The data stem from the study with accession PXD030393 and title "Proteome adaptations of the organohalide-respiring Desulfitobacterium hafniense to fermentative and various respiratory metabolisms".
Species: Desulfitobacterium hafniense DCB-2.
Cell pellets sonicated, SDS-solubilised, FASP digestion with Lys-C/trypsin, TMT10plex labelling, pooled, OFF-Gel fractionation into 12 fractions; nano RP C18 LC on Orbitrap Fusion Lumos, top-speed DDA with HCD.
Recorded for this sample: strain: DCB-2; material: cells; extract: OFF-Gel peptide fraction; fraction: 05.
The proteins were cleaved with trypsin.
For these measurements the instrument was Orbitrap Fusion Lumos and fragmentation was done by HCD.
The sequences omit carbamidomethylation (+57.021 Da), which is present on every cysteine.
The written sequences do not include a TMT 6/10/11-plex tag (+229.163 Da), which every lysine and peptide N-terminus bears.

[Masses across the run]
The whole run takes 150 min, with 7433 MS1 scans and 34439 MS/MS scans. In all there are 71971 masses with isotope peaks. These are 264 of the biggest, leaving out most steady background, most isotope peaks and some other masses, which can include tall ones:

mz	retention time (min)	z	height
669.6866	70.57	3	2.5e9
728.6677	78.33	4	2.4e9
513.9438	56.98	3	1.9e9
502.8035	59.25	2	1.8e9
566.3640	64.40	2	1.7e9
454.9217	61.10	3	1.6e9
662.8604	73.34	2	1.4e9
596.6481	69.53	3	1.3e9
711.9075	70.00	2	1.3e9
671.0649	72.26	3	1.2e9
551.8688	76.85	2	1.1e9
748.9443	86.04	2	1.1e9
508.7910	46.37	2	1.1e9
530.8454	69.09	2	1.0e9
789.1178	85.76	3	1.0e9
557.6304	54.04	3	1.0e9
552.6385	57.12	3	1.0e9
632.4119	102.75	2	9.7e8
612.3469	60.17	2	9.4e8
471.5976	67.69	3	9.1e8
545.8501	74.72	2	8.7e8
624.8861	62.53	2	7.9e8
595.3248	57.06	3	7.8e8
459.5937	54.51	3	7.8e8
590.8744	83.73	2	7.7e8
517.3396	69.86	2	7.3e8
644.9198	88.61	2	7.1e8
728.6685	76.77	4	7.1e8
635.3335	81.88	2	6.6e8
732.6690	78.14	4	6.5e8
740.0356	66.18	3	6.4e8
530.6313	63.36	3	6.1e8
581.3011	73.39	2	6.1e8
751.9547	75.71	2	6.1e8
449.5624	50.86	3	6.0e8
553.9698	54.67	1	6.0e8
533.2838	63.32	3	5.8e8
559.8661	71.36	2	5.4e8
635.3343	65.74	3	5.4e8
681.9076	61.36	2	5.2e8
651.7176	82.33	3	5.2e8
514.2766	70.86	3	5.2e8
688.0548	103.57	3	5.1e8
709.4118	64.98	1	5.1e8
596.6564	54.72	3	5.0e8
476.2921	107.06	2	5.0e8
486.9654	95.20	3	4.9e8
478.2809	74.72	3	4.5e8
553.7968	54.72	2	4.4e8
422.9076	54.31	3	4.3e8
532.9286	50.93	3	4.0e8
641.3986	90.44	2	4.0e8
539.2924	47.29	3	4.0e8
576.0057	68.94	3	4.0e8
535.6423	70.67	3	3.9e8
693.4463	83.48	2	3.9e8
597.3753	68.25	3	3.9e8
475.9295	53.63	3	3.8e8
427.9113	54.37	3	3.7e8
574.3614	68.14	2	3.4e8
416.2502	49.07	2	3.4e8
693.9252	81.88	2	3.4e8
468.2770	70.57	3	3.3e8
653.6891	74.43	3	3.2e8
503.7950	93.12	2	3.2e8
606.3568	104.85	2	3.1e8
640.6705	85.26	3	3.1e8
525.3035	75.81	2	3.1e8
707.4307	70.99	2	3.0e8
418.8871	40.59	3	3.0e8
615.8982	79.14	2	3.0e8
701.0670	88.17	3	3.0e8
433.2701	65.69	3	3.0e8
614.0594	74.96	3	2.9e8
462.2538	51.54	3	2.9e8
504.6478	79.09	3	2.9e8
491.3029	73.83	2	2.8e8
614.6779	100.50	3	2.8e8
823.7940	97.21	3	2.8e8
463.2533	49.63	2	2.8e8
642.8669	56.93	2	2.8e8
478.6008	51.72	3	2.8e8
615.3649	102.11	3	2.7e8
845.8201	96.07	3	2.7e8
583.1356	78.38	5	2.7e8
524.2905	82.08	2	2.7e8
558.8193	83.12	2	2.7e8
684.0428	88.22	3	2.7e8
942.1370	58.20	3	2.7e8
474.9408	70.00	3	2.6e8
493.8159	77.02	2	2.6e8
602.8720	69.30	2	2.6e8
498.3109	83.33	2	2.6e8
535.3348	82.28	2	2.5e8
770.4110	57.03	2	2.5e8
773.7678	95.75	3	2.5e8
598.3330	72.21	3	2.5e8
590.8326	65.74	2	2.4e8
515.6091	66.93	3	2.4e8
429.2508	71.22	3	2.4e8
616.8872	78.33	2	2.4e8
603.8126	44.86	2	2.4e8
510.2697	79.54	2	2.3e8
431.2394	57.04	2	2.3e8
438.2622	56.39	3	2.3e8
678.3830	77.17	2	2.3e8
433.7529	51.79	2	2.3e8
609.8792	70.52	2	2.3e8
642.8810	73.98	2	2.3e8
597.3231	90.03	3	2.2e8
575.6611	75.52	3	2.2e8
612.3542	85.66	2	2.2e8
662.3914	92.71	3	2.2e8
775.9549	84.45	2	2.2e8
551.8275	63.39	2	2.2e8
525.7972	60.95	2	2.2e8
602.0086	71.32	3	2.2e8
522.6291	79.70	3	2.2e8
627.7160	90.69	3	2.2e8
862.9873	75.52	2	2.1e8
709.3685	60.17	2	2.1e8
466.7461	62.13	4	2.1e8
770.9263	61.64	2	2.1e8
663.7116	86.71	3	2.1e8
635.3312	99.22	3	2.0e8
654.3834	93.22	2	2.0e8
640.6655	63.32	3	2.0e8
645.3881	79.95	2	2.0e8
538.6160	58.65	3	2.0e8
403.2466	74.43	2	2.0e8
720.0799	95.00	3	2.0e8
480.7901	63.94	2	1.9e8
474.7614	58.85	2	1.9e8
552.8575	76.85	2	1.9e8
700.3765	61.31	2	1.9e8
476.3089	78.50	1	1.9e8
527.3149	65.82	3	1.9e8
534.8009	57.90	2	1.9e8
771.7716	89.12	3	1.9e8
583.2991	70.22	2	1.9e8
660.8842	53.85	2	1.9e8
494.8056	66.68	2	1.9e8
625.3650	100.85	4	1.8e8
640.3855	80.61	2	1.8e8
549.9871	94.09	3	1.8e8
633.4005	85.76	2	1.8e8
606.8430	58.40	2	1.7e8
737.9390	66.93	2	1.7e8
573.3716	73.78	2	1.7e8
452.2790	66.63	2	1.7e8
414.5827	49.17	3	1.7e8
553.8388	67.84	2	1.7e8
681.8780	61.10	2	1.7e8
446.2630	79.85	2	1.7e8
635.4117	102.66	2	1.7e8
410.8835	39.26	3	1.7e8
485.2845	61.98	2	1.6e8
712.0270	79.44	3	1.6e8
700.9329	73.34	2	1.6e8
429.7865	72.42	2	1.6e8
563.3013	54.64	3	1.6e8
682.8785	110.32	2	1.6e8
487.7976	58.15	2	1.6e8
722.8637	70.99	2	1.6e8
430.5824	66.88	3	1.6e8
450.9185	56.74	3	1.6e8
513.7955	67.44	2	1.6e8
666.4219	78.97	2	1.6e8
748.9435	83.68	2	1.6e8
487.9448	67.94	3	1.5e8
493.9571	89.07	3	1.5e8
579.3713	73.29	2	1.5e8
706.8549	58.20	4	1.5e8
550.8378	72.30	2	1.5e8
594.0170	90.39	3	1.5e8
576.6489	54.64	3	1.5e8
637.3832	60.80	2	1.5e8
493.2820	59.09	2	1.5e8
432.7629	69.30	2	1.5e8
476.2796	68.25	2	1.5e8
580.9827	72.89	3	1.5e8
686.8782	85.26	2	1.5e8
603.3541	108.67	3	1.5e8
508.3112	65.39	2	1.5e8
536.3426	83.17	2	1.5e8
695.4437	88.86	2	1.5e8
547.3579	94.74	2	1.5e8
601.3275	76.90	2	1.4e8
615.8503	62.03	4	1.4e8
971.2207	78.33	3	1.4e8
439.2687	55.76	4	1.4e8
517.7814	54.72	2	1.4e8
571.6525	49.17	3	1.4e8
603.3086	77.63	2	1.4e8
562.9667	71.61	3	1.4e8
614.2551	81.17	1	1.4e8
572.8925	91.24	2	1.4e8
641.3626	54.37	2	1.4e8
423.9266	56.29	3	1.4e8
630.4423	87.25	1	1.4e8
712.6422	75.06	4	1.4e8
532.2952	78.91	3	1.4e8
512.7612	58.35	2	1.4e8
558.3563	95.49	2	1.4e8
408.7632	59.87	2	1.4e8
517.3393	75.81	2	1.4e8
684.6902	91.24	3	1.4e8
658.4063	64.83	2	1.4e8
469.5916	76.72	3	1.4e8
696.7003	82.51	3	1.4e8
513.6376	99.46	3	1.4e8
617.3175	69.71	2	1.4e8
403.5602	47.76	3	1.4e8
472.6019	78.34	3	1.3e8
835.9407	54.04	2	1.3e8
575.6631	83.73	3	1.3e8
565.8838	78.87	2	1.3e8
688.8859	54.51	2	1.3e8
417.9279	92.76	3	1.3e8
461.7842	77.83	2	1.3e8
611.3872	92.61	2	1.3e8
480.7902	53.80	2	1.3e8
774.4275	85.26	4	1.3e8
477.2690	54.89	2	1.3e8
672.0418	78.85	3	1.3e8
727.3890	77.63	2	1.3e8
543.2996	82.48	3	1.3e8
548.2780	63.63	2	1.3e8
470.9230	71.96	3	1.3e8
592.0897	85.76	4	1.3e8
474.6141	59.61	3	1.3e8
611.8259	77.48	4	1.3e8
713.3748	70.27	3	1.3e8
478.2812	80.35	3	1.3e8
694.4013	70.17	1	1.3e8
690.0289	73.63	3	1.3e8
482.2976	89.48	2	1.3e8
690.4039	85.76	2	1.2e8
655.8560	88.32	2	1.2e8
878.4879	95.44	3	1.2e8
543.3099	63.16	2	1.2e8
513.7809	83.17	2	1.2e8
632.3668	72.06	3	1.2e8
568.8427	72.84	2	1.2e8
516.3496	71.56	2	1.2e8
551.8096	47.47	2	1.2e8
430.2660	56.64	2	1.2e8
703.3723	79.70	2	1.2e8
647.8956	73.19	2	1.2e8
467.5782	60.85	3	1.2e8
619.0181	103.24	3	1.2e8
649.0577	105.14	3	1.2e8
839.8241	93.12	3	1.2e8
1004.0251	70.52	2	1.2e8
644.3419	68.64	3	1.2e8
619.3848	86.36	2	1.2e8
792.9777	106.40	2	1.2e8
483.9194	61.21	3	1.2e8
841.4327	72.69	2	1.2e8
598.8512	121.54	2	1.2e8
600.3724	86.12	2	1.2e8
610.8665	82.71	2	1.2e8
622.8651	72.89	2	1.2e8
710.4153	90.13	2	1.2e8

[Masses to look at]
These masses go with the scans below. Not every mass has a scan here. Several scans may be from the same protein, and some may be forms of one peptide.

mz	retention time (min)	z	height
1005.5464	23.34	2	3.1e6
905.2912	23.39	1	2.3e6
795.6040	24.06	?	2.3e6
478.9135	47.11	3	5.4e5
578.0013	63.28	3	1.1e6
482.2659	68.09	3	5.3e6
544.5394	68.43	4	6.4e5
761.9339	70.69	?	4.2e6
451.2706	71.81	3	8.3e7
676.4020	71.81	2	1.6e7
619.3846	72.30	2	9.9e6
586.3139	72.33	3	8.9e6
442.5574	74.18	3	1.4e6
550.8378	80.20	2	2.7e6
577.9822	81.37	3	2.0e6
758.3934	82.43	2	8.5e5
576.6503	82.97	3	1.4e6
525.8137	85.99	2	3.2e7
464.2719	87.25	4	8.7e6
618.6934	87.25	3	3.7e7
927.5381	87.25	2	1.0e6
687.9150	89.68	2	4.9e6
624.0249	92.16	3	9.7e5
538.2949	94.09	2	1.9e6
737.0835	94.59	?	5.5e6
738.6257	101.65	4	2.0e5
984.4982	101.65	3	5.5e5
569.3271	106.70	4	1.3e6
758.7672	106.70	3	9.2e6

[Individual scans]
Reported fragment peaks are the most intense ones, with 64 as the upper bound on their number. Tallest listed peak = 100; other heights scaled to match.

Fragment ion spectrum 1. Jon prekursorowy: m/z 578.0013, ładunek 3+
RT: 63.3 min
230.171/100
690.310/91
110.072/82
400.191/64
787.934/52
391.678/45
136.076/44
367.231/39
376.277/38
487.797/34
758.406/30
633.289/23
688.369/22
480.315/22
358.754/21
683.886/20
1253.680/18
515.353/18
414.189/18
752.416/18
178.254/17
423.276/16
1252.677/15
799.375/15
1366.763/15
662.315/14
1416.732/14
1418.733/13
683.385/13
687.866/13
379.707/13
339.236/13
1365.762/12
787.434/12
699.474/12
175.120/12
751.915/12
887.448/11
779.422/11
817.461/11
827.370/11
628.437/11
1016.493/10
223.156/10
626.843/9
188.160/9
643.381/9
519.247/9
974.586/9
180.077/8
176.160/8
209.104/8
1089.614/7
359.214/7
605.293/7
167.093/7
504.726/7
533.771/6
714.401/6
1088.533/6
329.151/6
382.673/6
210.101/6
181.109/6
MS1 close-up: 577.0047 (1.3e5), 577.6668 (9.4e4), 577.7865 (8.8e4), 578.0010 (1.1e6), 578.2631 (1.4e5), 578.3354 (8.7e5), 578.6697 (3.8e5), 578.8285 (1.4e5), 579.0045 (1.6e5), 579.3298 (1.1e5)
Assignment: HIYDEEAIRK (very strong, 99%)
Identified fragments: {"imm(H)": 110.07, "imm(Y)": 136.08, "cleaved tag": 230.17, "a1": 339.24, "y4^2": 358.75, "b1": 367.23, "y1": 376.28, "b4^2": 379.71, "y5^2": 423.28, "b2": 480.32, "y6^2": 487.80, "y2-NH3": 515.35, "y8^2": 626.84, "y3-NH3": 628.44, "b3": 643.38, "y9^2": 683.39, "y9^2 M+1": 683.89, "y4-NH3": 699.47, "b4": 758.41, "b5": 887.45, "y6": 974.59, "b6": 1016.49, "y7": 1089.61, "y8": 1252.68, "y8 M+1": 1253.68, "y9": 1365.76, "y9 M+1": 1366.76}

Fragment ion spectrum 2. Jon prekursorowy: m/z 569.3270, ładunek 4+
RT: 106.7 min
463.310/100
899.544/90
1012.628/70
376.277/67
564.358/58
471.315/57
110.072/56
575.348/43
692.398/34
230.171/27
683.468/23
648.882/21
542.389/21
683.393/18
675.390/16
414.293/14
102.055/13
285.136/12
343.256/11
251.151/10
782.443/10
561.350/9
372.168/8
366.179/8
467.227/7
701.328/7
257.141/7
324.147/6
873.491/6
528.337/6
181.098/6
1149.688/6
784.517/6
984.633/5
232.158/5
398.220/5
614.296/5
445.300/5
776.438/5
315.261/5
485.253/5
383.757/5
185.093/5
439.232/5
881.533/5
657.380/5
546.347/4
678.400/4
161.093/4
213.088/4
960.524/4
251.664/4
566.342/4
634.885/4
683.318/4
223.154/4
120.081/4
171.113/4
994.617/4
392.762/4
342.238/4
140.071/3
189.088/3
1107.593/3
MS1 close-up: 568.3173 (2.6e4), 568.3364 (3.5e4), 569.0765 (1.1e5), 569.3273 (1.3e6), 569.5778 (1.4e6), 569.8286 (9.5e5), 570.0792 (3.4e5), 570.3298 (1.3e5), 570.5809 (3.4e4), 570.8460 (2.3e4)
Assignment: LAGVLTDLHFSPTETSK (very strong, 99%)
Identified fragments: {"imm(E)": 102.06, "imm(H)": 110.07, "imm(F)": 120.08, "TS-CO internal": 161.09, "SP internal": 185.09, "TS internal": 189.09, "y2-H2O^2": 223.15, "cleaved tag": 230.17, "y2^2": 232.16, "LH internal": 251.15, "HF-CO internal": 257.14, "HF internal": 285.14, "a1": 315.26, "b1": 343.26, "DLH internal": 366.18, "HFS internal": 372.17, "y1": 376.28, "LHF internal": 398.22, "b2": 414.29, "y2-H2O": 445.30, "y2": 463.31, "TDLH internal": 467.23, "b3": 471.32, "LHFS internal": 485.25, "y3-H2O": 546.35, "y3": 564.36, "b9-H2O^2": 566.34, "b9^2": 575.35, "b10^2": 648.88, "y4-H2O": 675.39, "b11-H2O^2": 683.39, "b5": 683.47, "b11^2": 692.40, "y5-H2O": 776.44, "b13-H2O^2": 782.44, "b6": 784.52, "y6-H2O": 873.49, "b7-H2O": 881.53, "b7": 899.54, "y7-H2O": 960.52, "a8": 984.63, "b8-H2O": 994.62, "b8": 1012.63, "y8-H2O": 1107.59, "b9": 1149.69}

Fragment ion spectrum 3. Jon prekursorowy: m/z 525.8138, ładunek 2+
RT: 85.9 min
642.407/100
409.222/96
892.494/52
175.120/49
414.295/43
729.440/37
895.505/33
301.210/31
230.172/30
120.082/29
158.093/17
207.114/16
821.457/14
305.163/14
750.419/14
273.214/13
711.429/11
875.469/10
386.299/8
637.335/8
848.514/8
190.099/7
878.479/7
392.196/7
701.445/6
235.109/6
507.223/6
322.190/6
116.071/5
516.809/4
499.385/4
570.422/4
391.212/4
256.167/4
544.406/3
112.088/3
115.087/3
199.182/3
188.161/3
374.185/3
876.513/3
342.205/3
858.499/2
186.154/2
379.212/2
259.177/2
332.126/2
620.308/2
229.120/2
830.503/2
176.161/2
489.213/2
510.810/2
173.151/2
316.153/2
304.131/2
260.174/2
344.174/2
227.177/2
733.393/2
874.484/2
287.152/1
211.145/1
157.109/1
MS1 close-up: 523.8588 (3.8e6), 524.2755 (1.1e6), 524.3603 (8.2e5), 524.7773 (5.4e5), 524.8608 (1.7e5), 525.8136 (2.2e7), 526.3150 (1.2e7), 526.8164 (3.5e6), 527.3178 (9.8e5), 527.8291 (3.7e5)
Assignment: no peptide assigned

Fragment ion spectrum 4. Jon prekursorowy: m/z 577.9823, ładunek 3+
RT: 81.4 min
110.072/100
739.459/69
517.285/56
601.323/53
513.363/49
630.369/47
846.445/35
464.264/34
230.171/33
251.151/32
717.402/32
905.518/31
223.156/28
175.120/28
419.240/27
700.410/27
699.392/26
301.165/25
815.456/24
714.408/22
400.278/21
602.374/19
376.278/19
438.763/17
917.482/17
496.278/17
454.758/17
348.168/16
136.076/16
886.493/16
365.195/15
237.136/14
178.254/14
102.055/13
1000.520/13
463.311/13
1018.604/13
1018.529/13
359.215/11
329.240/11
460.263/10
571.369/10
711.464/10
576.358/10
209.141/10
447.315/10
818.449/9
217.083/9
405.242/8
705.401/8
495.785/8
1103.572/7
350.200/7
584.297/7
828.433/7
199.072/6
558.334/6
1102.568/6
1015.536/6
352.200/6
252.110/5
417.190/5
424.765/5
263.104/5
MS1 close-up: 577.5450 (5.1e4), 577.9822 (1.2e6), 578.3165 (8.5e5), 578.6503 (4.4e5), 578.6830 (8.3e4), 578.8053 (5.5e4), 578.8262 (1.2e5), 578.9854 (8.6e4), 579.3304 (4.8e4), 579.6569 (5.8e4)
Assignment: ETGLSEATLHVW(kyn)R (strong, 90%)
Identified fragments: {"imm(E)": 102.06, "imm(H)": 110.07, "y1": 175.12, "SE-H2O internal": 199.07, "HV-CO internal": 209.14, "SE internal": 217.08, "LH-CO internal": 223.16, "cleaved tag": 230.17, "HV internal": 237.14, "LH internal": 251.15, "y4^2": 301.17, "y2-NH3": 348.17, "TLH internal": 352.20, "b1": 359.22, "y2": 365.20, "b2": 460.26, "y3": 464.26, "b3": 517.29, "y4-NH3": 584.30, "y4": 601.32, "a4": 602.37, "b4": 630.37, "b5-H2O": 699.39, "y5": 714.41, "b5": 717.40, "y6": 815.46, "a6": 818.45, "b6-H2O": 828.43, "b6": 846.45, "y7": 886.49, "b7": 917.48, "b8-H2O": 1000.52, "y8": 1015.54, "b8": 1018.53, "y9": 1102.57, "y9 M+1": 1103.57}

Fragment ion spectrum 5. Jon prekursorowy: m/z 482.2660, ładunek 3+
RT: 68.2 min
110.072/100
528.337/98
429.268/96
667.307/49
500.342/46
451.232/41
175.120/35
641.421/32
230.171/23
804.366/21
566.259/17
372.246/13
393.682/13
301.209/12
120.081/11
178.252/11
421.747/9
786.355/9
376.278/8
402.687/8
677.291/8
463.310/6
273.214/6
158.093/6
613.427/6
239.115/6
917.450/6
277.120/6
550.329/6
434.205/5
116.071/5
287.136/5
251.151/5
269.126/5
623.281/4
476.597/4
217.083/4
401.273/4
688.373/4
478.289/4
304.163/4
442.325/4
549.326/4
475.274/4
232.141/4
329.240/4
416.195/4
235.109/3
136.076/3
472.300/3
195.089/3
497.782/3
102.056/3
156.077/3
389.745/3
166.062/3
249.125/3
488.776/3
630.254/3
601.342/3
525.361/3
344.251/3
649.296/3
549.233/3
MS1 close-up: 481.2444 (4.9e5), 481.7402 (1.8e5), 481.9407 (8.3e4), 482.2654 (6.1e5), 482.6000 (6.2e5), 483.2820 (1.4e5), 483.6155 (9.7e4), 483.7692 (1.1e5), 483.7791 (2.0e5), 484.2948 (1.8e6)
Assignment: AAGVIHTDFER (very strong, 99%)
Identified fragments: {"imm(E)": 102.06, "imm(H)": 110.07, "imm(F)": 120.08, "y1-NH3": 158.09, "y1": 175.12, "TD internal": 217.08, "cleaved tag": 230.17, "HT internal": 239.12, "FE-CO internal": 249.13, "IH internal": 251.15, "a1": 273.21, "FE internal": 277.12, "y2-NH3": 287.14, "b1": 301.21, "y2": 304.16, "a2": 344.25, "b2": 372.25, "b6^2": 389.75, "y6-H2O^2": 393.68, "a3": 401.27, "y6^2": 402.69, "b3": 429.27, "y3-NH3": 434.21, "y3": 451.23, "b8-H2O^2": 488.78, "b8^2": 497.78, "a4": 500.34, "b4": 528.34, "y4-NH3": 549.23, "y4": 566.26, "a5": 613.43, "b5": 641.42, "y5-H2O": 649.30, "y5": 667.31, "y6-H2O": 786.36, "y6": 804.37, "y7": 917.45}

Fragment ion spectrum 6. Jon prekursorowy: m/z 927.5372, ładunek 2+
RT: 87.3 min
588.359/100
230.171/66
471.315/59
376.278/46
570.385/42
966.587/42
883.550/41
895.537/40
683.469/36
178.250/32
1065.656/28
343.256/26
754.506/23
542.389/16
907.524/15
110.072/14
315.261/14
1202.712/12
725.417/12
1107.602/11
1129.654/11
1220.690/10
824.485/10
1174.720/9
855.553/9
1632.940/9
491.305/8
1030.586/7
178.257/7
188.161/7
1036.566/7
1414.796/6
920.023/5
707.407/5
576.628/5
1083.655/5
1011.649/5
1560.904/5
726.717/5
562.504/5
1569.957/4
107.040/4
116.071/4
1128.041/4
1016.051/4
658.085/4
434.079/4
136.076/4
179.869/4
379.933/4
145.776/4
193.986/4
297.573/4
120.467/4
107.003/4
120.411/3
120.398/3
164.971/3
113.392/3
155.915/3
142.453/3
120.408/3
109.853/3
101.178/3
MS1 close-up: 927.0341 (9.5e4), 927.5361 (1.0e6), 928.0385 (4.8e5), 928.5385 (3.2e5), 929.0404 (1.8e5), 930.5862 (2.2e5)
Assignment: LQVLAEM(ox)VHPDK (very strong, 99%)
Identified fragments: {"imm(H)": 110.07, "cleaved tag": 230.17, "a1": 315.26, "b1": 343.26, "y1": 376.28, "b2": 471.32, "y2": 491.31, "a3": 542.39, "b3": 570.39, "y3": 588.36, "b4": 683.47, "y4-H2O": 707.41, "y4": 725.42, "b5": 754.51, "y5": 824.49, "a6": 855.55, "b6": 883.55, "prec-CH4SO^2": 895.54, "y6-CH4SO": 907.52, "b7-CH4SO": 966.59, "b7": 1030.59, "y7-CH4SO": 1036.57, "b8-CH4SO": 1065.66, "y8-CH4SO": 1107.60, "b8": 1129.65, "b9-CH4SO": 1202.71, "y9-CH4SO": 1220.69, "b11-CH4SO": 1414.80}

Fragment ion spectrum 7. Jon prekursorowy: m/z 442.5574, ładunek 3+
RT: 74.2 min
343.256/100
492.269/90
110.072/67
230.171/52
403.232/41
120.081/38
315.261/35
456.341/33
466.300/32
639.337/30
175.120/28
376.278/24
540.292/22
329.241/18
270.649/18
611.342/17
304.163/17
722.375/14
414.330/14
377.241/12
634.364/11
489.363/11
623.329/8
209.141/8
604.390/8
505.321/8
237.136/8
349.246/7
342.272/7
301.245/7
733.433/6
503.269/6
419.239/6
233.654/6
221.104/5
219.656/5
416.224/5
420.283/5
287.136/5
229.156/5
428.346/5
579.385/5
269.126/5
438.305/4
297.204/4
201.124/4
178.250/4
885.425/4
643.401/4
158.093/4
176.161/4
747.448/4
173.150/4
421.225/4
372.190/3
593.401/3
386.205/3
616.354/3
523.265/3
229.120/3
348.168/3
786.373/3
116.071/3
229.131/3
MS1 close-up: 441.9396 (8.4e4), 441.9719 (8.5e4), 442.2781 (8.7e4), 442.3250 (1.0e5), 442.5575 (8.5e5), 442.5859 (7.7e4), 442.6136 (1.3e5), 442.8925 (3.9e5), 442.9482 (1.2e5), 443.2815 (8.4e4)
Assignment: FDFM(ox)HVER (very strong, 99%)
Identified fragments: {"imm(H)": 110.07, "imm(F)": 120.08, "y1-NH3": 158.09, "y1": 175.12, "VE-CO internal": 201.12, "HV-CO internal": 209.14, "VE internal": 229.12, "cleaved tag": 230.17, "HV internal": 237.14, "y4^2": 270.65, "y2-NH3": 287.14, "y2": 304.16, "a1": 349.25, "b1": 377.24, "y3-NH3": 386.21, "y3": 403.23, "prec-CH4SO^3": 421.23, "b2": 492.27, "y4-NH3": 523.27, "y4": 540.29, "a3": 611.34, "y5-CH4SO": 623.33, "b3": 639.34, "b4-CH4SO": 722.38, "b4": 786.37, "y7-CH4SO": 885.43}

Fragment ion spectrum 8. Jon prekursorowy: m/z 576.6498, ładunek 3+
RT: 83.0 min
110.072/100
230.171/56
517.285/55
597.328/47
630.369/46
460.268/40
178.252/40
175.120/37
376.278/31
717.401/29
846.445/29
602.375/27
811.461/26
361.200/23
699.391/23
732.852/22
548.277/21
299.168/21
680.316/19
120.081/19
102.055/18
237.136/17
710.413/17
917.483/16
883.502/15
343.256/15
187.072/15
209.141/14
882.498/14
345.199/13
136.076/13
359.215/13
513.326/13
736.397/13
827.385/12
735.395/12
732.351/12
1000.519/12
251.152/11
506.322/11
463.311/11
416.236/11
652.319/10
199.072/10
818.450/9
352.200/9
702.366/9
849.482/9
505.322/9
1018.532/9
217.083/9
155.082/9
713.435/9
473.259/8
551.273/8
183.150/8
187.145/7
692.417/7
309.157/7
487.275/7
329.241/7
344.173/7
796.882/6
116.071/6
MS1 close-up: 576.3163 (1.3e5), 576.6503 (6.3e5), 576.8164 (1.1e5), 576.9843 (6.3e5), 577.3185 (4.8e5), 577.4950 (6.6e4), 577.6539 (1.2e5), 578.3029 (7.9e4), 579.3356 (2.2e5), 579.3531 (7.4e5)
Against scan 4, the neutral mass is about 4.00 Da lighter. The peaks in common include scan 4's b2, b3, b4, b5, b6, b7, b8 and y1. Moved by the same mass, divided by the ion's charge: that scan's y2 to 361.20, y4 to 597.33, y4^2 to 299.17, y5 to 710.41, y6 to 811.46.
Assignment: ETGLSEATLHVWR (very strong, 99%)
Identified fragments: {"imm(E)": 102.06, "imm(H)": 110.07, "y1": 175.12, "SE-H2O internal": 199.07, "HV-CO internal": 209.14, "SE internal": 217.08, "cleaved tag": 230.17, "HV internal": 237.14, "LH internal": 251.15, "y4^2": 299.17, "y2-NH3": 344.17, "TLH internal": 352.20, "b1": 359.22, "y2": 361.20, "b2": 460.27, "b3": 517.29, "y4": 597.33, "a4": 602.38, "b4": 630.37, "b5-H2O": 699.39, "y5": 710.41, "b5": 717.40, "y6": 811.46, "a6": 818.45, "b6": 846.45, "y7": 882.50, "b7": 917.48, "b8-H2O": 1000.52, "b8": 1018.53}

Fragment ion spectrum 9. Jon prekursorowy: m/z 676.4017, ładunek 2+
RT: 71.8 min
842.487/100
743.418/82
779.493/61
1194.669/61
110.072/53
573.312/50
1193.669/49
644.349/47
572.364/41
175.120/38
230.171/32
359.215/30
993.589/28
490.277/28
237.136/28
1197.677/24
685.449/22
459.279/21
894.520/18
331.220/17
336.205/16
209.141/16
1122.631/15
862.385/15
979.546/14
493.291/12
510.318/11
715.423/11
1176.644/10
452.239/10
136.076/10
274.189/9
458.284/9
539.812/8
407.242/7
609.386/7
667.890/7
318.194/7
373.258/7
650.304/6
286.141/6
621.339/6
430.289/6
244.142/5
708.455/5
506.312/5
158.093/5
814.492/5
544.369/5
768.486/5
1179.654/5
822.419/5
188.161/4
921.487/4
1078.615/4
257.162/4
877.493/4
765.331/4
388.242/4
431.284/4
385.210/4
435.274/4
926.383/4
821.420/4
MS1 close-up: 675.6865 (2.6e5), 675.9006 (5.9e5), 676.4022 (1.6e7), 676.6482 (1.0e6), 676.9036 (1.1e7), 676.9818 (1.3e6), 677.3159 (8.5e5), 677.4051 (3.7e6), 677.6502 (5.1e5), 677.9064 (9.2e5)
Assignment: EVDAVVHVVR (very strong, 99%)
Identified fragments: {"imm(H)": 110.07, "y1-NH3": 158.09, "y1": 175.12, "VH-CO internal": 209.14, "cleaved tag": 230.17, "VH internal": 237.14, "y2-NH3": 257.16, "y2": 274.19, "VDA internal": 286.14, "a1": 331.22, "VVH internal": 336.21, "b1": 359.22, "y3": 373.26, "VDAV internal": 385.21, "AVVH internal": 407.24, "a2": 430.29, "VVHV internal": 435.27, "b2": 458.28, "b7^2": 490.28, "y4-NH3": 493.29, "y4": 510.32, "b8^2": 539.81, "b3": 573.31, "y5": 609.39, "b4": 644.35, "prec-NH3^2": 667.89, "y6": 708.46, "a5": 715.42, "b5": 743.42, "y7": 779.49, "a6": 814.49, "b6": 842.49, "y8-NH3": 877.49, "y8": 894.52, "b7": 979.55, "y9": 993.59, "b8": 1078.62}

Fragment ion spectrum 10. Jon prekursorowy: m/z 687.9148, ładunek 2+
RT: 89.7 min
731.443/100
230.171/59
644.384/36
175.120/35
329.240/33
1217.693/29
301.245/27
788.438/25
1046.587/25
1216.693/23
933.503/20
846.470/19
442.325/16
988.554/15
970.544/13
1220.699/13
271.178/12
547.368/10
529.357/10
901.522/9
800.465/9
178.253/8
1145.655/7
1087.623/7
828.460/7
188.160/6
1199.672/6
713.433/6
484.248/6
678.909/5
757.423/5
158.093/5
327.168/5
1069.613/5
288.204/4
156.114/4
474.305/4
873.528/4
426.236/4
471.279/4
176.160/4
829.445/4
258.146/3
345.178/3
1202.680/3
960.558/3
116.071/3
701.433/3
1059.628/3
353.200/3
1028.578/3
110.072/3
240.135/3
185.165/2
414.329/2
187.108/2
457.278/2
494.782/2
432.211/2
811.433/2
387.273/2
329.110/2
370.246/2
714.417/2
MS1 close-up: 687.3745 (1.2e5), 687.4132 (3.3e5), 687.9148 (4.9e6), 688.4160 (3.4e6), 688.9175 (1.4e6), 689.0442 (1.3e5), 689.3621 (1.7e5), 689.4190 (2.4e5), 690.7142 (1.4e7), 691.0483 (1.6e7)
Assignment: VLSN(deam)SGISVIR (very strong, 99%)
Identified fragments: {"y1-NH3": 158.09, "y1": 175.12, "SV internal": 187.11, "cleaved tag": 230.17, "SGI-H2O internal": 240.14, "SGI internal": 258.15, "y2-NH3": 271.18, "y2": 288.20, "a1": 301.25, "b1": 329.24, "SGIS internal": 345.18, "y3-NH3": 370.25, "y3": 387.27, "a2": 414.33, "b2": 442.33, "y4-NH3": 457.28, "y4": 474.31, "b3": 529.36, "b4": 644.38, "prec-H2O^2": 678.91, "y7-H2O": 713.43, "y7-NH3": 714.42, "y7": 731.44, "b6": 788.44, "y8-H2O": 828.46, "y8-NH3": 829.45, "y8": 846.47, "a7": 873.53, "b7": 901.52, "y9": 933.50, "a8": 960.56, "b8-H2O": 970.54, "b8": 988.55, "y10-H2O": 1028.58, "y10": 1046.59, "a9": 1059.63, "b9-H2O": 1069.61, "b9": 1087.62}

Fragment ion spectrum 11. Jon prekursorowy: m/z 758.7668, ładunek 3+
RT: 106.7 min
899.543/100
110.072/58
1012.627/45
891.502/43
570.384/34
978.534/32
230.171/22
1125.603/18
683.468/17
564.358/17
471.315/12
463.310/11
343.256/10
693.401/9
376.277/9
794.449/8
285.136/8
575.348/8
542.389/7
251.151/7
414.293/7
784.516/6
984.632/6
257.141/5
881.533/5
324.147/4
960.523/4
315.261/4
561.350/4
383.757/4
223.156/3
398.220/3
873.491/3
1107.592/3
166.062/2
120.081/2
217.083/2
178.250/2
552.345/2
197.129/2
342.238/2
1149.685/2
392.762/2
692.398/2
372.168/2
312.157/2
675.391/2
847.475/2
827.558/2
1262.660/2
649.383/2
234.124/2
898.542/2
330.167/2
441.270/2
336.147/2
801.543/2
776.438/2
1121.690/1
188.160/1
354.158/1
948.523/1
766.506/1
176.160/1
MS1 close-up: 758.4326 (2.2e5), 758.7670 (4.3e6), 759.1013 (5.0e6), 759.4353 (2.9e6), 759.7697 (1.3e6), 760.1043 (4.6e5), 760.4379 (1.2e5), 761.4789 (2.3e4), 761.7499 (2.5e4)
Same neutral mass as scan 2, at another charge and at about the same time. The peaks in common include that scan's b7, b8, b9, b9^2, b11^2, y1, y2 and y3.
Assignment: LAGVLTDLHFSPTETSK (very strong, 99%)
Identified fragments: {"imm(H)": 110.07, "imm(F)": 120.08, "TD internal": 217.08, "y2-H2O^2": 223.16, "cleaved tag": 230.17, "LH internal": 251.15, "HF-CO internal": 257.14, "HF internal": 285.14, "LTD-H2O internal": 312.16, "a1": 315.26, "LTD internal": 330.17, "b1": 343.26, "HFS-H2O internal": 354.16, "HFS internal": 372.17, "y1": 376.28, "LHF internal": 398.22, "b2": 414.29, "y2": 463.31, "b3": 471.32, "a4": 542.39, "y3": 564.36, "b4": 570.38, "b9^2": 575.35, "y4-H2O": 675.39, "b5": 683.47, "b11^2": 692.40, "y4": 693.40, "b6-H2O": 766.51, "y5-H2O": 776.44, "b6": 784.52, "y5": 794.45, "y6-H2O": 873.49, "b7-H2O": 881.53, "y6": 891.50, "b7": 899.54, "y7-H2O": 960.52, "y7": 978.53, "a8": 984.63, "b8": 1012.63, "y8-H2O": 1107.59, "a9": 1121.69, "y8": 1125.60, "b9": 1149.69, "y9": 1262.66}

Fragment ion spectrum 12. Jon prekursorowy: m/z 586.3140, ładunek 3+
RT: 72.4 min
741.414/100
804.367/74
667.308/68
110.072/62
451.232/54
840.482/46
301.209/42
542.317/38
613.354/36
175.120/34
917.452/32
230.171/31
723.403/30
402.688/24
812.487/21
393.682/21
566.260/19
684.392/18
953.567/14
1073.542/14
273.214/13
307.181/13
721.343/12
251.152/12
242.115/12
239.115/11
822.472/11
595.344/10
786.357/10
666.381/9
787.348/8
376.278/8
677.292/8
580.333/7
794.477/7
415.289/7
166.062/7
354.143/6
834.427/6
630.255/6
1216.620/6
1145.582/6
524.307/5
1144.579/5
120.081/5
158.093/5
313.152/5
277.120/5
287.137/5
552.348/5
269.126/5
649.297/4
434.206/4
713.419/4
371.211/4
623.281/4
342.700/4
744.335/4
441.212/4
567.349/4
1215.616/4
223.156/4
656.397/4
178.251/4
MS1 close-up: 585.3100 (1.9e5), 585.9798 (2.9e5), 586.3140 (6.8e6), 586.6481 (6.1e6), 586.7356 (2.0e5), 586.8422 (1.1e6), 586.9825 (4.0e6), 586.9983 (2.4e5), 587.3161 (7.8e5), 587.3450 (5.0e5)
Compared with scan 5, the neutral mass is about 312.14 Da heavier. Shared peaks include scan 5's b1, y1, y3, y4, y5, y6, y6^2 and y7. Moved by the same mass: that scan's b2 to 684.39 (b5 here), b3 to 741.41 (b6 here), b4 to 840.48 (b7 here), b5 to 953.57 (b8 here).
Assignment: AP(ox)QAAGVIHTDFER (moderate, 75%)
Identified fragments: {"imm(H)": 110.07, "imm(F)": 120.08, "y1-NH3": 158.09, "y1": 175.12, "IH-CO internal": 223.16, "cleaved tag": 230.17, "HT internal": 239.12, "P(ox)Q internal": 242.12, "IH internal": 251.15, "a1": 273.21, "FE internal": 277.12, "y2-NH3": 287.14, "b1": 301.21, "P(ox)QA internal": 313.15, "HTD internal": 354.14, "y6-H2O^2": 393.68, "y6^2": 402.69, "y3-NH3": 434.21, "P(ox)QAAG internal": 441.21, "y3": 451.23, "b3-H2O": 524.31, "b3": 542.32, "y4": 566.26, "b4-H2O": 595.34, "b4": 613.35, "y5-H2O": 649.30, "a5": 656.40, "b5-H2O": 666.38, "y5": 667.31, "b5": 684.39, "a6": 713.42, "b6-H2O": 723.40, "b6": 741.41, "y6-H2O": 786.36, "y6-NH3": 787.35, "y6": 804.37, "a7": 812.49, "b7-H2O": 822.47, "b7": 840.48, "y7": 917.45, "b8": 953.57, "y9": 1073.54, "y10": 1144.58, "y10 M+1": 1145.58, "y11": 1215.62, "y11 M+1": 1216.62}

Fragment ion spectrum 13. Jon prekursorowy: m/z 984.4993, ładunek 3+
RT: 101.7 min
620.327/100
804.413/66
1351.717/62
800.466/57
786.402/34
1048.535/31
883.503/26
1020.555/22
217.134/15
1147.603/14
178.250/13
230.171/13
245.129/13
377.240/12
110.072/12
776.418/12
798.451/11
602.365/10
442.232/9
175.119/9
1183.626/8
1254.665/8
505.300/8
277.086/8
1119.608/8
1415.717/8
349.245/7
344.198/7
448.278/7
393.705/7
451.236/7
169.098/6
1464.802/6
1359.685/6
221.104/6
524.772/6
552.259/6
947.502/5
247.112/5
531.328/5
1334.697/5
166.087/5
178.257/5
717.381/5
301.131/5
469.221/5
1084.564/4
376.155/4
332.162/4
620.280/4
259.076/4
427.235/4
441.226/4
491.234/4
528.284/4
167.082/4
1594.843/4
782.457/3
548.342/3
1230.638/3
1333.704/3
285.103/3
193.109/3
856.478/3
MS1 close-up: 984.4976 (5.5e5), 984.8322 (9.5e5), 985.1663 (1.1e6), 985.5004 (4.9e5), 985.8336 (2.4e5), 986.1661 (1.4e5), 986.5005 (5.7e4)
Assignment: FAGDPSPFVM(ox)ELPAYHM(ox)PTAGSVLR (very strong, 99%)
Identified fragments: {"imm(H)": 110.07, "PA internal": 169.10, "y1": 175.12, "PF-CO internal": 217.13, "cleaved tag": 230.17, "PF internal": 245.13, "VM(ox) internal": 247.11, "M(ox)E-H2O internal": 259.08, "M(ox)E internal": 277.09, "HM(ox) internal": 285.10, "YH internal": 301.13, "SPF internal": 332.16, "PFV internal": 344.20, "a1": 349.25, "VM(ox)E internal": 376.16, "b1": 377.24, "b2": 448.28, "PAYH internal": 469.22, "PFVM(ox) internal": 491.23, "b3": 505.30, "PSPFV internal": 528.28, "y5": 531.33, "y6": 602.37, "PFVM(ox)E internal": 620.28, "b4": 620.33, "b5": 717.38, "a6": 776.42, "y8-H2O": 782.46, "b6-H2O": 786.40, "y8": 800.47, "b6": 804.41, "y9-CH4SO": 883.50, "y9": 947.50, "b8": 1048.54, "y10": 1084.56, "a9": 1119.61, "b9": 1147.60, "y11-CH4SO": 1183.63, "b10-CH4SO": 1230.64, "y12-CH4SO": 1254.67, "y13-CH4SO": 1351.72, "b11-CH4SO": 1359.69, "y13": 1415.72, "y14-CH4SO": 1464.80}

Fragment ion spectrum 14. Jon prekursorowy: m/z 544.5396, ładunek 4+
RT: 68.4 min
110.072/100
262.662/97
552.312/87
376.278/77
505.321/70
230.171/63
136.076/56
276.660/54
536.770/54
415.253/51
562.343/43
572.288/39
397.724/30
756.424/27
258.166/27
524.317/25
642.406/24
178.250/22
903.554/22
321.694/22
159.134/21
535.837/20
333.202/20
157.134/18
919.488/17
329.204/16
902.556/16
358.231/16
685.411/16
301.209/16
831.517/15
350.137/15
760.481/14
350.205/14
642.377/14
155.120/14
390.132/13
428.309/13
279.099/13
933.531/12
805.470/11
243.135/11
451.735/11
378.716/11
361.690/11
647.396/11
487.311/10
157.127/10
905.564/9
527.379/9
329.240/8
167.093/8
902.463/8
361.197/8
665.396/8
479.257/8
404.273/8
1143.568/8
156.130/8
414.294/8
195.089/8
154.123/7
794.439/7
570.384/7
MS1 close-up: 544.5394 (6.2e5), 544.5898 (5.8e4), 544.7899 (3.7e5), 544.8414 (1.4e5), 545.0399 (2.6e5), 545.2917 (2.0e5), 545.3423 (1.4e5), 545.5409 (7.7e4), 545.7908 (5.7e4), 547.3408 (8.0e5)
Assignment: QGHLEYDALYNHEK (very strong, 99%)
Identified fragments: {"imm(H)": 110.07, "imm(Y)": 136.08, "GH-CO internal": 167.09, "GH internal": 195.09, "cleaved tag": 230.17, "LE internal": 243.14, "b3^2": 276.66, "YD internal": 279.10, "y3^2": 321.69, "b4^2": 333.20, "YDA internal": 350.14, "b1": 358.23, "y1": 376.28, "y4^2": 378.72, "b5^2": 397.72, "b2": 415.25, "y5-NH3^2": 451.74, "b6^2": 479.26, "y2-H2O": 487.31, "y2": 505.32, "a3": 524.32, "b7^2": 536.77, "b3": 552.31, "b8^2": 572.29, "y3": 642.38, "b4": 665.40, "y4": 756.42, "b5": 794.44, "y5-NH3": 902.46, "y5": 919.49, "b8": 1143.57}

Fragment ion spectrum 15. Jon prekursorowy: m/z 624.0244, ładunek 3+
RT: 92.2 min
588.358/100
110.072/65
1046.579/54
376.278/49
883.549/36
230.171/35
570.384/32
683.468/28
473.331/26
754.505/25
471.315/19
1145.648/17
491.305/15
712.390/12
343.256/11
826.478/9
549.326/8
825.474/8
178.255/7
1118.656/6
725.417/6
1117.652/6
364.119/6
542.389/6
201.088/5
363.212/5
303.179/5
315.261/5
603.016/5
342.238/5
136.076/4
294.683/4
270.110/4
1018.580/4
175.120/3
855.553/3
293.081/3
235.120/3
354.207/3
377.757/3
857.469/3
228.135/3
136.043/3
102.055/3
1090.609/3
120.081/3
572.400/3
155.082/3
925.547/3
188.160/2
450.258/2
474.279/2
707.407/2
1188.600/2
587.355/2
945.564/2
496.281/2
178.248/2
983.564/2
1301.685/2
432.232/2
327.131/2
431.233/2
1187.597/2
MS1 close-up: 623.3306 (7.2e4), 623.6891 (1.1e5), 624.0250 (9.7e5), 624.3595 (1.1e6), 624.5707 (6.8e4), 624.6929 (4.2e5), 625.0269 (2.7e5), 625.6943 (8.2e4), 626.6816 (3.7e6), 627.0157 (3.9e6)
Compared with scan 6, this peptide measures about 15.99 Da heavier. The peaks in common include scan 6's b3, b4, b5, b6, y1, y2, y3 and y4. Shifted by that mass: scan 6's b7 to 1046.58, b8 to 1145.65.
Assignment: LQVLAEM(diox)VHPDK (strong, 90%)
Identified fragments: {"imm(E)": 102.06, "imm(H)": 110.07, "AE internal": 201.09, "QV internal": 228.14, "cleaved tag": 230.17, "HP internal": 235.12, "EM(diox) internal": 293.08, "y3^2": 294.68, "a1": 315.26, "b1": 343.26, "y4-H2O^2": 354.21, "y4^2": 363.21, "AEM(diox) internal": 364.12, "y1": 376.28, "b2": 471.32, "y2-NH3": 474.28, "y2": 491.31, "a3": 542.39, "b3": 570.38, "y3": 588.36, "b4": 683.47, "y4-H2O": 707.41, "y4": 725.42, "b5": 754.51, "a6": 855.55, "b6": 883.55, "a7": 1018.58, "b7": 1046.58, "a8": 1117.65, "a8 M+1": 1118.66, "b8": 1145.65, "y8": 1187.60, "y8 M+1": 1188.60}

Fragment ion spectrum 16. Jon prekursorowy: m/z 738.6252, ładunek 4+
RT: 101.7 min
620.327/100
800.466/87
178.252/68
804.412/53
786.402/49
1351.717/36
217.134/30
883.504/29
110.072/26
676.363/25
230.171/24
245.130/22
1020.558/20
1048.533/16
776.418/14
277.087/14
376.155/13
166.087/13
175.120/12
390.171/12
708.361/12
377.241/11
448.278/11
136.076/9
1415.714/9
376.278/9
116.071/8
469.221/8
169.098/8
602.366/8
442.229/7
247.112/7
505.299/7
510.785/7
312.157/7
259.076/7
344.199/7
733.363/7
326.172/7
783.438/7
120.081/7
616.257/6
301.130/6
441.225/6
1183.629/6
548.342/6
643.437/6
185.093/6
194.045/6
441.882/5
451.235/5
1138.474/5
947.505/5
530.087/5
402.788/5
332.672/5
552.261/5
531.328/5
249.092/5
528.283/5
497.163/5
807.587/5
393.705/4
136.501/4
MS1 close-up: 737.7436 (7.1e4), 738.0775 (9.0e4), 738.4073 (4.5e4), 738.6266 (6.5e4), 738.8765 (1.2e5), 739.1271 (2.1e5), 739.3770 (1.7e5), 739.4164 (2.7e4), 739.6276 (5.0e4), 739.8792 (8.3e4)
The same neutral mass as scan 13, at another charge and at about the same time. Shared peaks include scan 13's b6, b8, y1, y5, y6, y8, y9 and y13.
Assignment: FAGDPSPFVM(ox)ELPAYHM(ox)PTAGSVLR (very strong, 99%)
Identified fragments: {"imm(H)": 110.07, "imm(F)": 120.08, "imm(Y)": 136.08, "PA internal": 169.10, "y1": 175.12, "PS internal": 185.09, "PF-CO internal": 217.13, "cleaved tag": 230.17, "PF internal": 245.13, "VM(ox) internal": 247.11, "M(ox)E-CO internal": 249.09, "M(ox)E-H2O internal": 259.08, "M(ox)E internal": 277.09, "YH internal": 301.13, "PFV internal": 344.20, "VM(ox)E internal": 376.16, "b1": 377.24, "M(ox)EL internal": 390.17, "b2": 448.28, "PAYH internal": 469.22, "b3": 505.30, "PSPFV internal": 528.28, "y5": 531.33, "y6": 602.37, "PAYHM(ox) internal": 616.26, "b4": 620.33, "y13-CH4SO^2": 676.36, "y13^2": 708.36, "PFVM(ox)EL internal": 733.36, "a6": 776.42, "y8-NH3": 783.44, "b6-H2O": 786.40, "y8": 800.47, "b6": 804.41, "y9-CH4SO": 883.50, "y9": 947.51, "y10-CH4SO": 1020.56, "b8": 1048.53, "y11-CH4SO": 1183.63, "y13-CH4SO": 1351.72, "y13": 1415.71}

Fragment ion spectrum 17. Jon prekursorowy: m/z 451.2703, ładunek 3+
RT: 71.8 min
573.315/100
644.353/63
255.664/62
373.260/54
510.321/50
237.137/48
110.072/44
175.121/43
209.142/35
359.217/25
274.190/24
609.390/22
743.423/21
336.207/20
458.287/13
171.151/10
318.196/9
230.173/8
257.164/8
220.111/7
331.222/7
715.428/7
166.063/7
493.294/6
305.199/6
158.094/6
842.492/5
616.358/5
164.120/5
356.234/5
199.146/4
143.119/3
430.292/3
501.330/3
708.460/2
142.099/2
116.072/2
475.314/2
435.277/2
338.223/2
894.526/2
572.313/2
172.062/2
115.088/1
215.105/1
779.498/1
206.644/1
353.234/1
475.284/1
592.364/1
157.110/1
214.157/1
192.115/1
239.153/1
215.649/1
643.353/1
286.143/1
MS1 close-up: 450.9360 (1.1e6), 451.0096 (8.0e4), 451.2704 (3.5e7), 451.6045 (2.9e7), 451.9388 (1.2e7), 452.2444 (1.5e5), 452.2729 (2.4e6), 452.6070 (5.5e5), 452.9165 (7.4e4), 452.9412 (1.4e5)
The same neutral mass as scan 9, at another charge and at about the same time. The peaks in common include that scan's y1, y2, y3, y4, y5, y6, y7 and y8.
Assignment: EVDAVVHVVR (very strong, 99%)
Identified fragments: {"imm(H)": 110.07, "y1-H2O": 157.11, "y1-NH3": 158.09, "VV-CO internal": 171.15, "y1": 175.12, "VV internal": 199.15, "VH-CO internal": 209.14, "VD internal": 215.11, "cleaved tag": 230.17, "VH internal": 237.14, "y4^2": 255.66, "y2-NH3": 257.16, "y2": 274.19, "VDA internal": 286.14, "y5^2": 305.20, "a1": 331.22, "VVH internal": 336.21, "y3-NH3": 356.23, "b1": 359.22, "y3": 373.26, "a2": 430.29, "VVHV internal": 435.28, "b2": 458.29, "y4-NH3": 493.29, "y4": 510.32, "b3": 573.32, "y5-NH3": 592.36, "y5": 609.39, "a4": 616.36, "b4": 644.35, "y6": 708.46, "a5": 715.43, "b5": 743.42, "y7": 779.50, "b6": 842.49, "y8": 894.53}

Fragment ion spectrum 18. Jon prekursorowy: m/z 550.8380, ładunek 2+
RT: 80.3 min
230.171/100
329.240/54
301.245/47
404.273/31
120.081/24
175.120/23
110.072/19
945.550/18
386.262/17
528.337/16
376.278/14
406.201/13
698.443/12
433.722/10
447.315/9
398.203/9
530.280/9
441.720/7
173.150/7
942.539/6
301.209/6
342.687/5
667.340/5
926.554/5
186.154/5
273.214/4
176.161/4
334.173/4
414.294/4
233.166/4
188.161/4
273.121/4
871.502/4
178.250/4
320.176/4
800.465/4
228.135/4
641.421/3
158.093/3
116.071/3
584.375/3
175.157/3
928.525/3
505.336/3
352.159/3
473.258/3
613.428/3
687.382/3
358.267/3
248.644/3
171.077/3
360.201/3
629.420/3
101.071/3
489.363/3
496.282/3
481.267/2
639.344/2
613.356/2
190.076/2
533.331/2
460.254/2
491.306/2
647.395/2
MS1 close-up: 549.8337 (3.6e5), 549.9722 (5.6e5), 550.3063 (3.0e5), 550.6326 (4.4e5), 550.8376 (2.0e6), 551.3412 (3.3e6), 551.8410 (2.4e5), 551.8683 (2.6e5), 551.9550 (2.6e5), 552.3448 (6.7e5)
Assignment: ALNIGIDR (very strong, 99%)
Identified fragments: {"y1-NH3": 158.09, "y1": 175.12, "cleaved tag": 230.17, "y2-NH3": 273.12, "a1": 273.21, "b1": 301.21, "b2": 414.29, "y4": 460.25, "b3": 528.34, "a4": 613.43, "b4": 641.42, "y6": 687.38, "b5": 698.44, "y7": 800.47, "b7": 926.55}

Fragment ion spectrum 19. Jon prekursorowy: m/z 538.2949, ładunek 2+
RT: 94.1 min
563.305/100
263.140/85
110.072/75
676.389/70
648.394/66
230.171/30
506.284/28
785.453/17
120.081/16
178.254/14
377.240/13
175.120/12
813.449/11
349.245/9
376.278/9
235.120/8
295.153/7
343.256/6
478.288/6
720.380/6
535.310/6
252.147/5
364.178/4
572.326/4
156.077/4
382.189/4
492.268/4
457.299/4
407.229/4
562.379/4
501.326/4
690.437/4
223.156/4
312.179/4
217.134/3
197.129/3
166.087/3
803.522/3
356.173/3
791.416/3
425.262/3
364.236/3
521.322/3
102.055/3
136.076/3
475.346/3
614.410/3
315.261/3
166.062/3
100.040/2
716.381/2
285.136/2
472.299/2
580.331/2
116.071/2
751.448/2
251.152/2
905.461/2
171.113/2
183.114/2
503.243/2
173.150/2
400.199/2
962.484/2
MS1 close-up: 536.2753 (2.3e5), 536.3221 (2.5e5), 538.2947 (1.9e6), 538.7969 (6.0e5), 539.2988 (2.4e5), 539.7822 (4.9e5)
Assignment: FEGIHPF (very strong, 98%)
Identified fragments: {"imm(E)": 102.06, "imm(H)": 110.07, "imm(F)": 120.08, "y1": 166.09, "GI internal": 171.11, "IH-CO internal": 223.16, "cleaved tag": 230.17, "HP internal": 235.12, "IH internal": 251.15, "y2": 263.14, "a1": 349.25, "b1": 377.24, "y3-H2O": 382.19, "y3": 400.20, "b5^2": 407.23, "a2": 478.29, "b2": 506.28, "a3": 535.31, "b3": 563.31, "a4": 648.39, "b4": 676.39, "a5": 785.45, "b5": 813.45}

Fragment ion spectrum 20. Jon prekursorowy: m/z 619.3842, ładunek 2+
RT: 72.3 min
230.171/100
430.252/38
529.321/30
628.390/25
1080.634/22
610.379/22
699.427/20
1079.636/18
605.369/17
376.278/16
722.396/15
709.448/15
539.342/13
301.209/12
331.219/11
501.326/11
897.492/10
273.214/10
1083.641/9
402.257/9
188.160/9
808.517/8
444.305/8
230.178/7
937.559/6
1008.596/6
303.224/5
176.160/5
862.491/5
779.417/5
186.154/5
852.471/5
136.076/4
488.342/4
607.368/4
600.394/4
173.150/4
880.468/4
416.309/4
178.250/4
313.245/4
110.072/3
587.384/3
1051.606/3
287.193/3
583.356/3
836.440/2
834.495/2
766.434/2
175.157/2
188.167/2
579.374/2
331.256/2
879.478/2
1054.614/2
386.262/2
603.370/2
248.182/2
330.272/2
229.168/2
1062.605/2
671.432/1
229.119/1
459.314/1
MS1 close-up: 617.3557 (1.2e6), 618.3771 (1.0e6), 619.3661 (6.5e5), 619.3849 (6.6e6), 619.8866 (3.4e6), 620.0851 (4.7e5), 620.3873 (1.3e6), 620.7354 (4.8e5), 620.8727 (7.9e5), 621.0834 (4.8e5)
Assignment: AEVVAYK (very strong, 99%)
Identified fragments: {"imm(Y)": 136.08, "EV internal": 229.12, "cleaved tag": 230.17, "a1": 273.21, "b1": 301.21, "y1": 376.28, "a2": 402.26, "b2": 430.25, "a3": 501.33, "b3": 529.32, "y2": 539.34, "a4": 600.39, "y3": 610.38, "b4": 628.39, "a5": 671.43, "b5": 699.43, "y4": 709.45, "y5": 808.52, "a6": 834.50, "b6": 862.49, "y6": 937.56}

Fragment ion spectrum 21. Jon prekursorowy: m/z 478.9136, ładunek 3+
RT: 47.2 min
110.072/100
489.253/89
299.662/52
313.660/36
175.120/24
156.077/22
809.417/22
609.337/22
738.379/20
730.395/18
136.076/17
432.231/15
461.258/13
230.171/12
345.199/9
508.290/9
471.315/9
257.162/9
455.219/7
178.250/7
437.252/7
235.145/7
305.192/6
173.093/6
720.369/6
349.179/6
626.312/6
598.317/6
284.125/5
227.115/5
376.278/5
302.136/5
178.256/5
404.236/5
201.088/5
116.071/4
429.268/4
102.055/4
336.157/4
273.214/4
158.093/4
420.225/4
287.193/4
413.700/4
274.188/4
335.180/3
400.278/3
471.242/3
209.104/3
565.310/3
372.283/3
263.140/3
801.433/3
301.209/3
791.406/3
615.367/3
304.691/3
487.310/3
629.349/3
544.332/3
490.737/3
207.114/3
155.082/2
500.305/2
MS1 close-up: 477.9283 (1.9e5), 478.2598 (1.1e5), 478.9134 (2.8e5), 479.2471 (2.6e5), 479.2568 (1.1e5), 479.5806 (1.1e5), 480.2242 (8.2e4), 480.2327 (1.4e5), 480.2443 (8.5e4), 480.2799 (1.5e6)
Assignment: DSGHAETAYVR (very strong, 99%)
Identified fragments: {"imm(E)": 102.06, "imm(H)": 110.07, "imm(Y)": 136.08, "TA-H2O internal": 155.08, "y1-NH3": 158.09, "TA internal": 173.09, "y1": 175.12, "AE internal": 201.09, "HA internal": 209.10, "cleaved tag": 230.17, "YV-CO internal": 235.15, "y2-NH3": 257.16, "YV internal": 263.14, "y2": 274.19, "AET-H2O internal": 284.13, "AET internal": 302.14, "b4^2": 313.66, "TAY internal": 336.16, "b1": 345.20, "b5^2": 349.18, "a2": 404.24, "b6^2": 413.70, "y3-NH3": 420.23, "b2": 432.23, "y3": 437.25, "b7-H2O^2": 455.22, "a3": 461.26, "b3-H2O": 471.24, "b3": 489.25, "b8-H2O^2": 490.74, "y4": 508.29, "a4": 598.32, "y5": 609.34, "b4": 626.31, "y6-H2O": 720.37, "y6": 738.38, "y7-H2O": 791.41, "y7": 809.42}

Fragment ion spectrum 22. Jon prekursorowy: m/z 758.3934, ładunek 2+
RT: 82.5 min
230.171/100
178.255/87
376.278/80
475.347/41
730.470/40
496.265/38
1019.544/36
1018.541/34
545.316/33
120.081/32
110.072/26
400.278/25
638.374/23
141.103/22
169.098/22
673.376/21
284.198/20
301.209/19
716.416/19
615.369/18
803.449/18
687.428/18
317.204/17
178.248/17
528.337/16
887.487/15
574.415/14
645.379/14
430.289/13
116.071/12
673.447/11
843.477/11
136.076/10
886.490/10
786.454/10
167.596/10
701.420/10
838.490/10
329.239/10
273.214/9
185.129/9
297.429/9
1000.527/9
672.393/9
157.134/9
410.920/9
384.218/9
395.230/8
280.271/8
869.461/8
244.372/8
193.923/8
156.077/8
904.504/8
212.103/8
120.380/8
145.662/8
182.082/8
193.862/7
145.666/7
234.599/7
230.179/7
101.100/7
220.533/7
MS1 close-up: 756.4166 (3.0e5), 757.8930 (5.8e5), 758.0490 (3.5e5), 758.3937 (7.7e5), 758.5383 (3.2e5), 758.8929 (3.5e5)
Assignment: AVQSTSTNPAFY as its M+1 isotope (very strong, 99%)
Identified fragments: {"imm(F)": 120.08, "imm(Y)": 136.08, "y1": 182.08, "cleaved tag": 230.17, "a1": 273.21, "b1": 301.21, "b2": 400.28, "b3": 528.34, "b4": 615.37, "b5": 716.42, "b6": 803.45, "b7-H2O": 886.49, "b7-H2O M+1": 887.49, "b7": 904.50, "b8-H2O": 1000.53, "b8": 1018.54, "b8 M+1": 1019.54}

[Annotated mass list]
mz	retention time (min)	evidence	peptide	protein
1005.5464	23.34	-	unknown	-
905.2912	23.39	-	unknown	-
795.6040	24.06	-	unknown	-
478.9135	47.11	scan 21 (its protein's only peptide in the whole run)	DSGHAETAYVR	msrB (rests on one peptide)
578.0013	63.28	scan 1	HIYDEEAIRK	lysA
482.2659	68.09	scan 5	AAGVIHTDFER	ychF
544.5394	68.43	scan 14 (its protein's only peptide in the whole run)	QGHLEYDALYNHEK	DUF2695 domain-containing protein (B8FW59) (rests on one peptide)
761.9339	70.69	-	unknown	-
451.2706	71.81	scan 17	EVDAVVHVVR	ychF
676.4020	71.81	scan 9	EVDAVVHVVR	ychF
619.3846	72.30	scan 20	AEVVAYK	ychF
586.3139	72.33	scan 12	AP(ox)QAAGVIHTDFER (uncertain)	ychF, if the peptide is right
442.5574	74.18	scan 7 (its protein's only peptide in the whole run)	FDFM(ox)HVER	TIGR02678 family protein (B8FRF6) (rests on one peptide)
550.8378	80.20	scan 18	ALNIGIDR	Extracellular solute-binding protein family 5 (B8G1B3)
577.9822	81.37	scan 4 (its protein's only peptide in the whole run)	ETGLSEATLHVW(kyn)R	Transposase IS3/IS911 family protein (B8FVQ4) (rests on one peptide)
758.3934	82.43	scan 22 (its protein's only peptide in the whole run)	AVQSTSTNPAFY as its M+1 isotope	Golgi phosphoprotein 3 (B8FWW2) (rests on one peptide)
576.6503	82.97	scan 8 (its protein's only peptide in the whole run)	ETGLSEATLHVWR	Transposase IS3/IS911 family protein (B8FVQ4) (rests on one peptide)
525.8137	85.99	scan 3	unknown	-
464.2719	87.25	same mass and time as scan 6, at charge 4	LQVLAEM(ox)VHPDK	ychF
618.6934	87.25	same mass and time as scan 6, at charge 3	LQVLAEM(ox)VHPDK	ychF
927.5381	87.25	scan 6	LQVLAEM(ox)VHPDK	ychF
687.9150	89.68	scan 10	VLSN(deam)SGISVIR	Dinitrogenase iron-molybdenum cofactor biosynthesis protein (B8G0M1)
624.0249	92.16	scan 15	LQVLAEM(diox)VHPDK	ychF
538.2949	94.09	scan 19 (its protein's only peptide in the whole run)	FEGIHPF	Filamentation induced by cAMP protein Fic (B8FY50) (rests on one peptide)
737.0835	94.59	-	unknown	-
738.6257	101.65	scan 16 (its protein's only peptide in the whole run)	FAGDPSPFVM(ox)ELPAYHM(ox)PTAGSVLR	Ferrous iron transport protein B (B8FQ16) (rests on one peptide)
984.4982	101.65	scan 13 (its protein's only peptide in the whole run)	FAGDPSPFVM(ox)ELPAYHM(ox)PTAGSVLR	Ferrous iron transport protein B (B8FQ16) (rests on one peptide)
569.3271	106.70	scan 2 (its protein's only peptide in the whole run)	LAGVLTDLHFSPTETSK	UDP-N-acetylglucosamine 2-epimerase (non-hydrolyzing) (B8FZ65) (rests on one peptide)
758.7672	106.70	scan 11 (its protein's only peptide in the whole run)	LAGVLTDLHFSPTETSK	UDP-N-acetylglucosamine 2-epimerase (non-hydrolyzing) (B8FZ65) (rests on one peptide)

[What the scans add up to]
- Scans 5, 6, 9, 15, 17 and 20: 4 peptides of Ribosome-binding ATPase YchF (ychF, B8G0J5). These scans cover residues 51-62, 96-105, 307-317 and 322-328 of its 366 residues. Scan 12 may belong here too.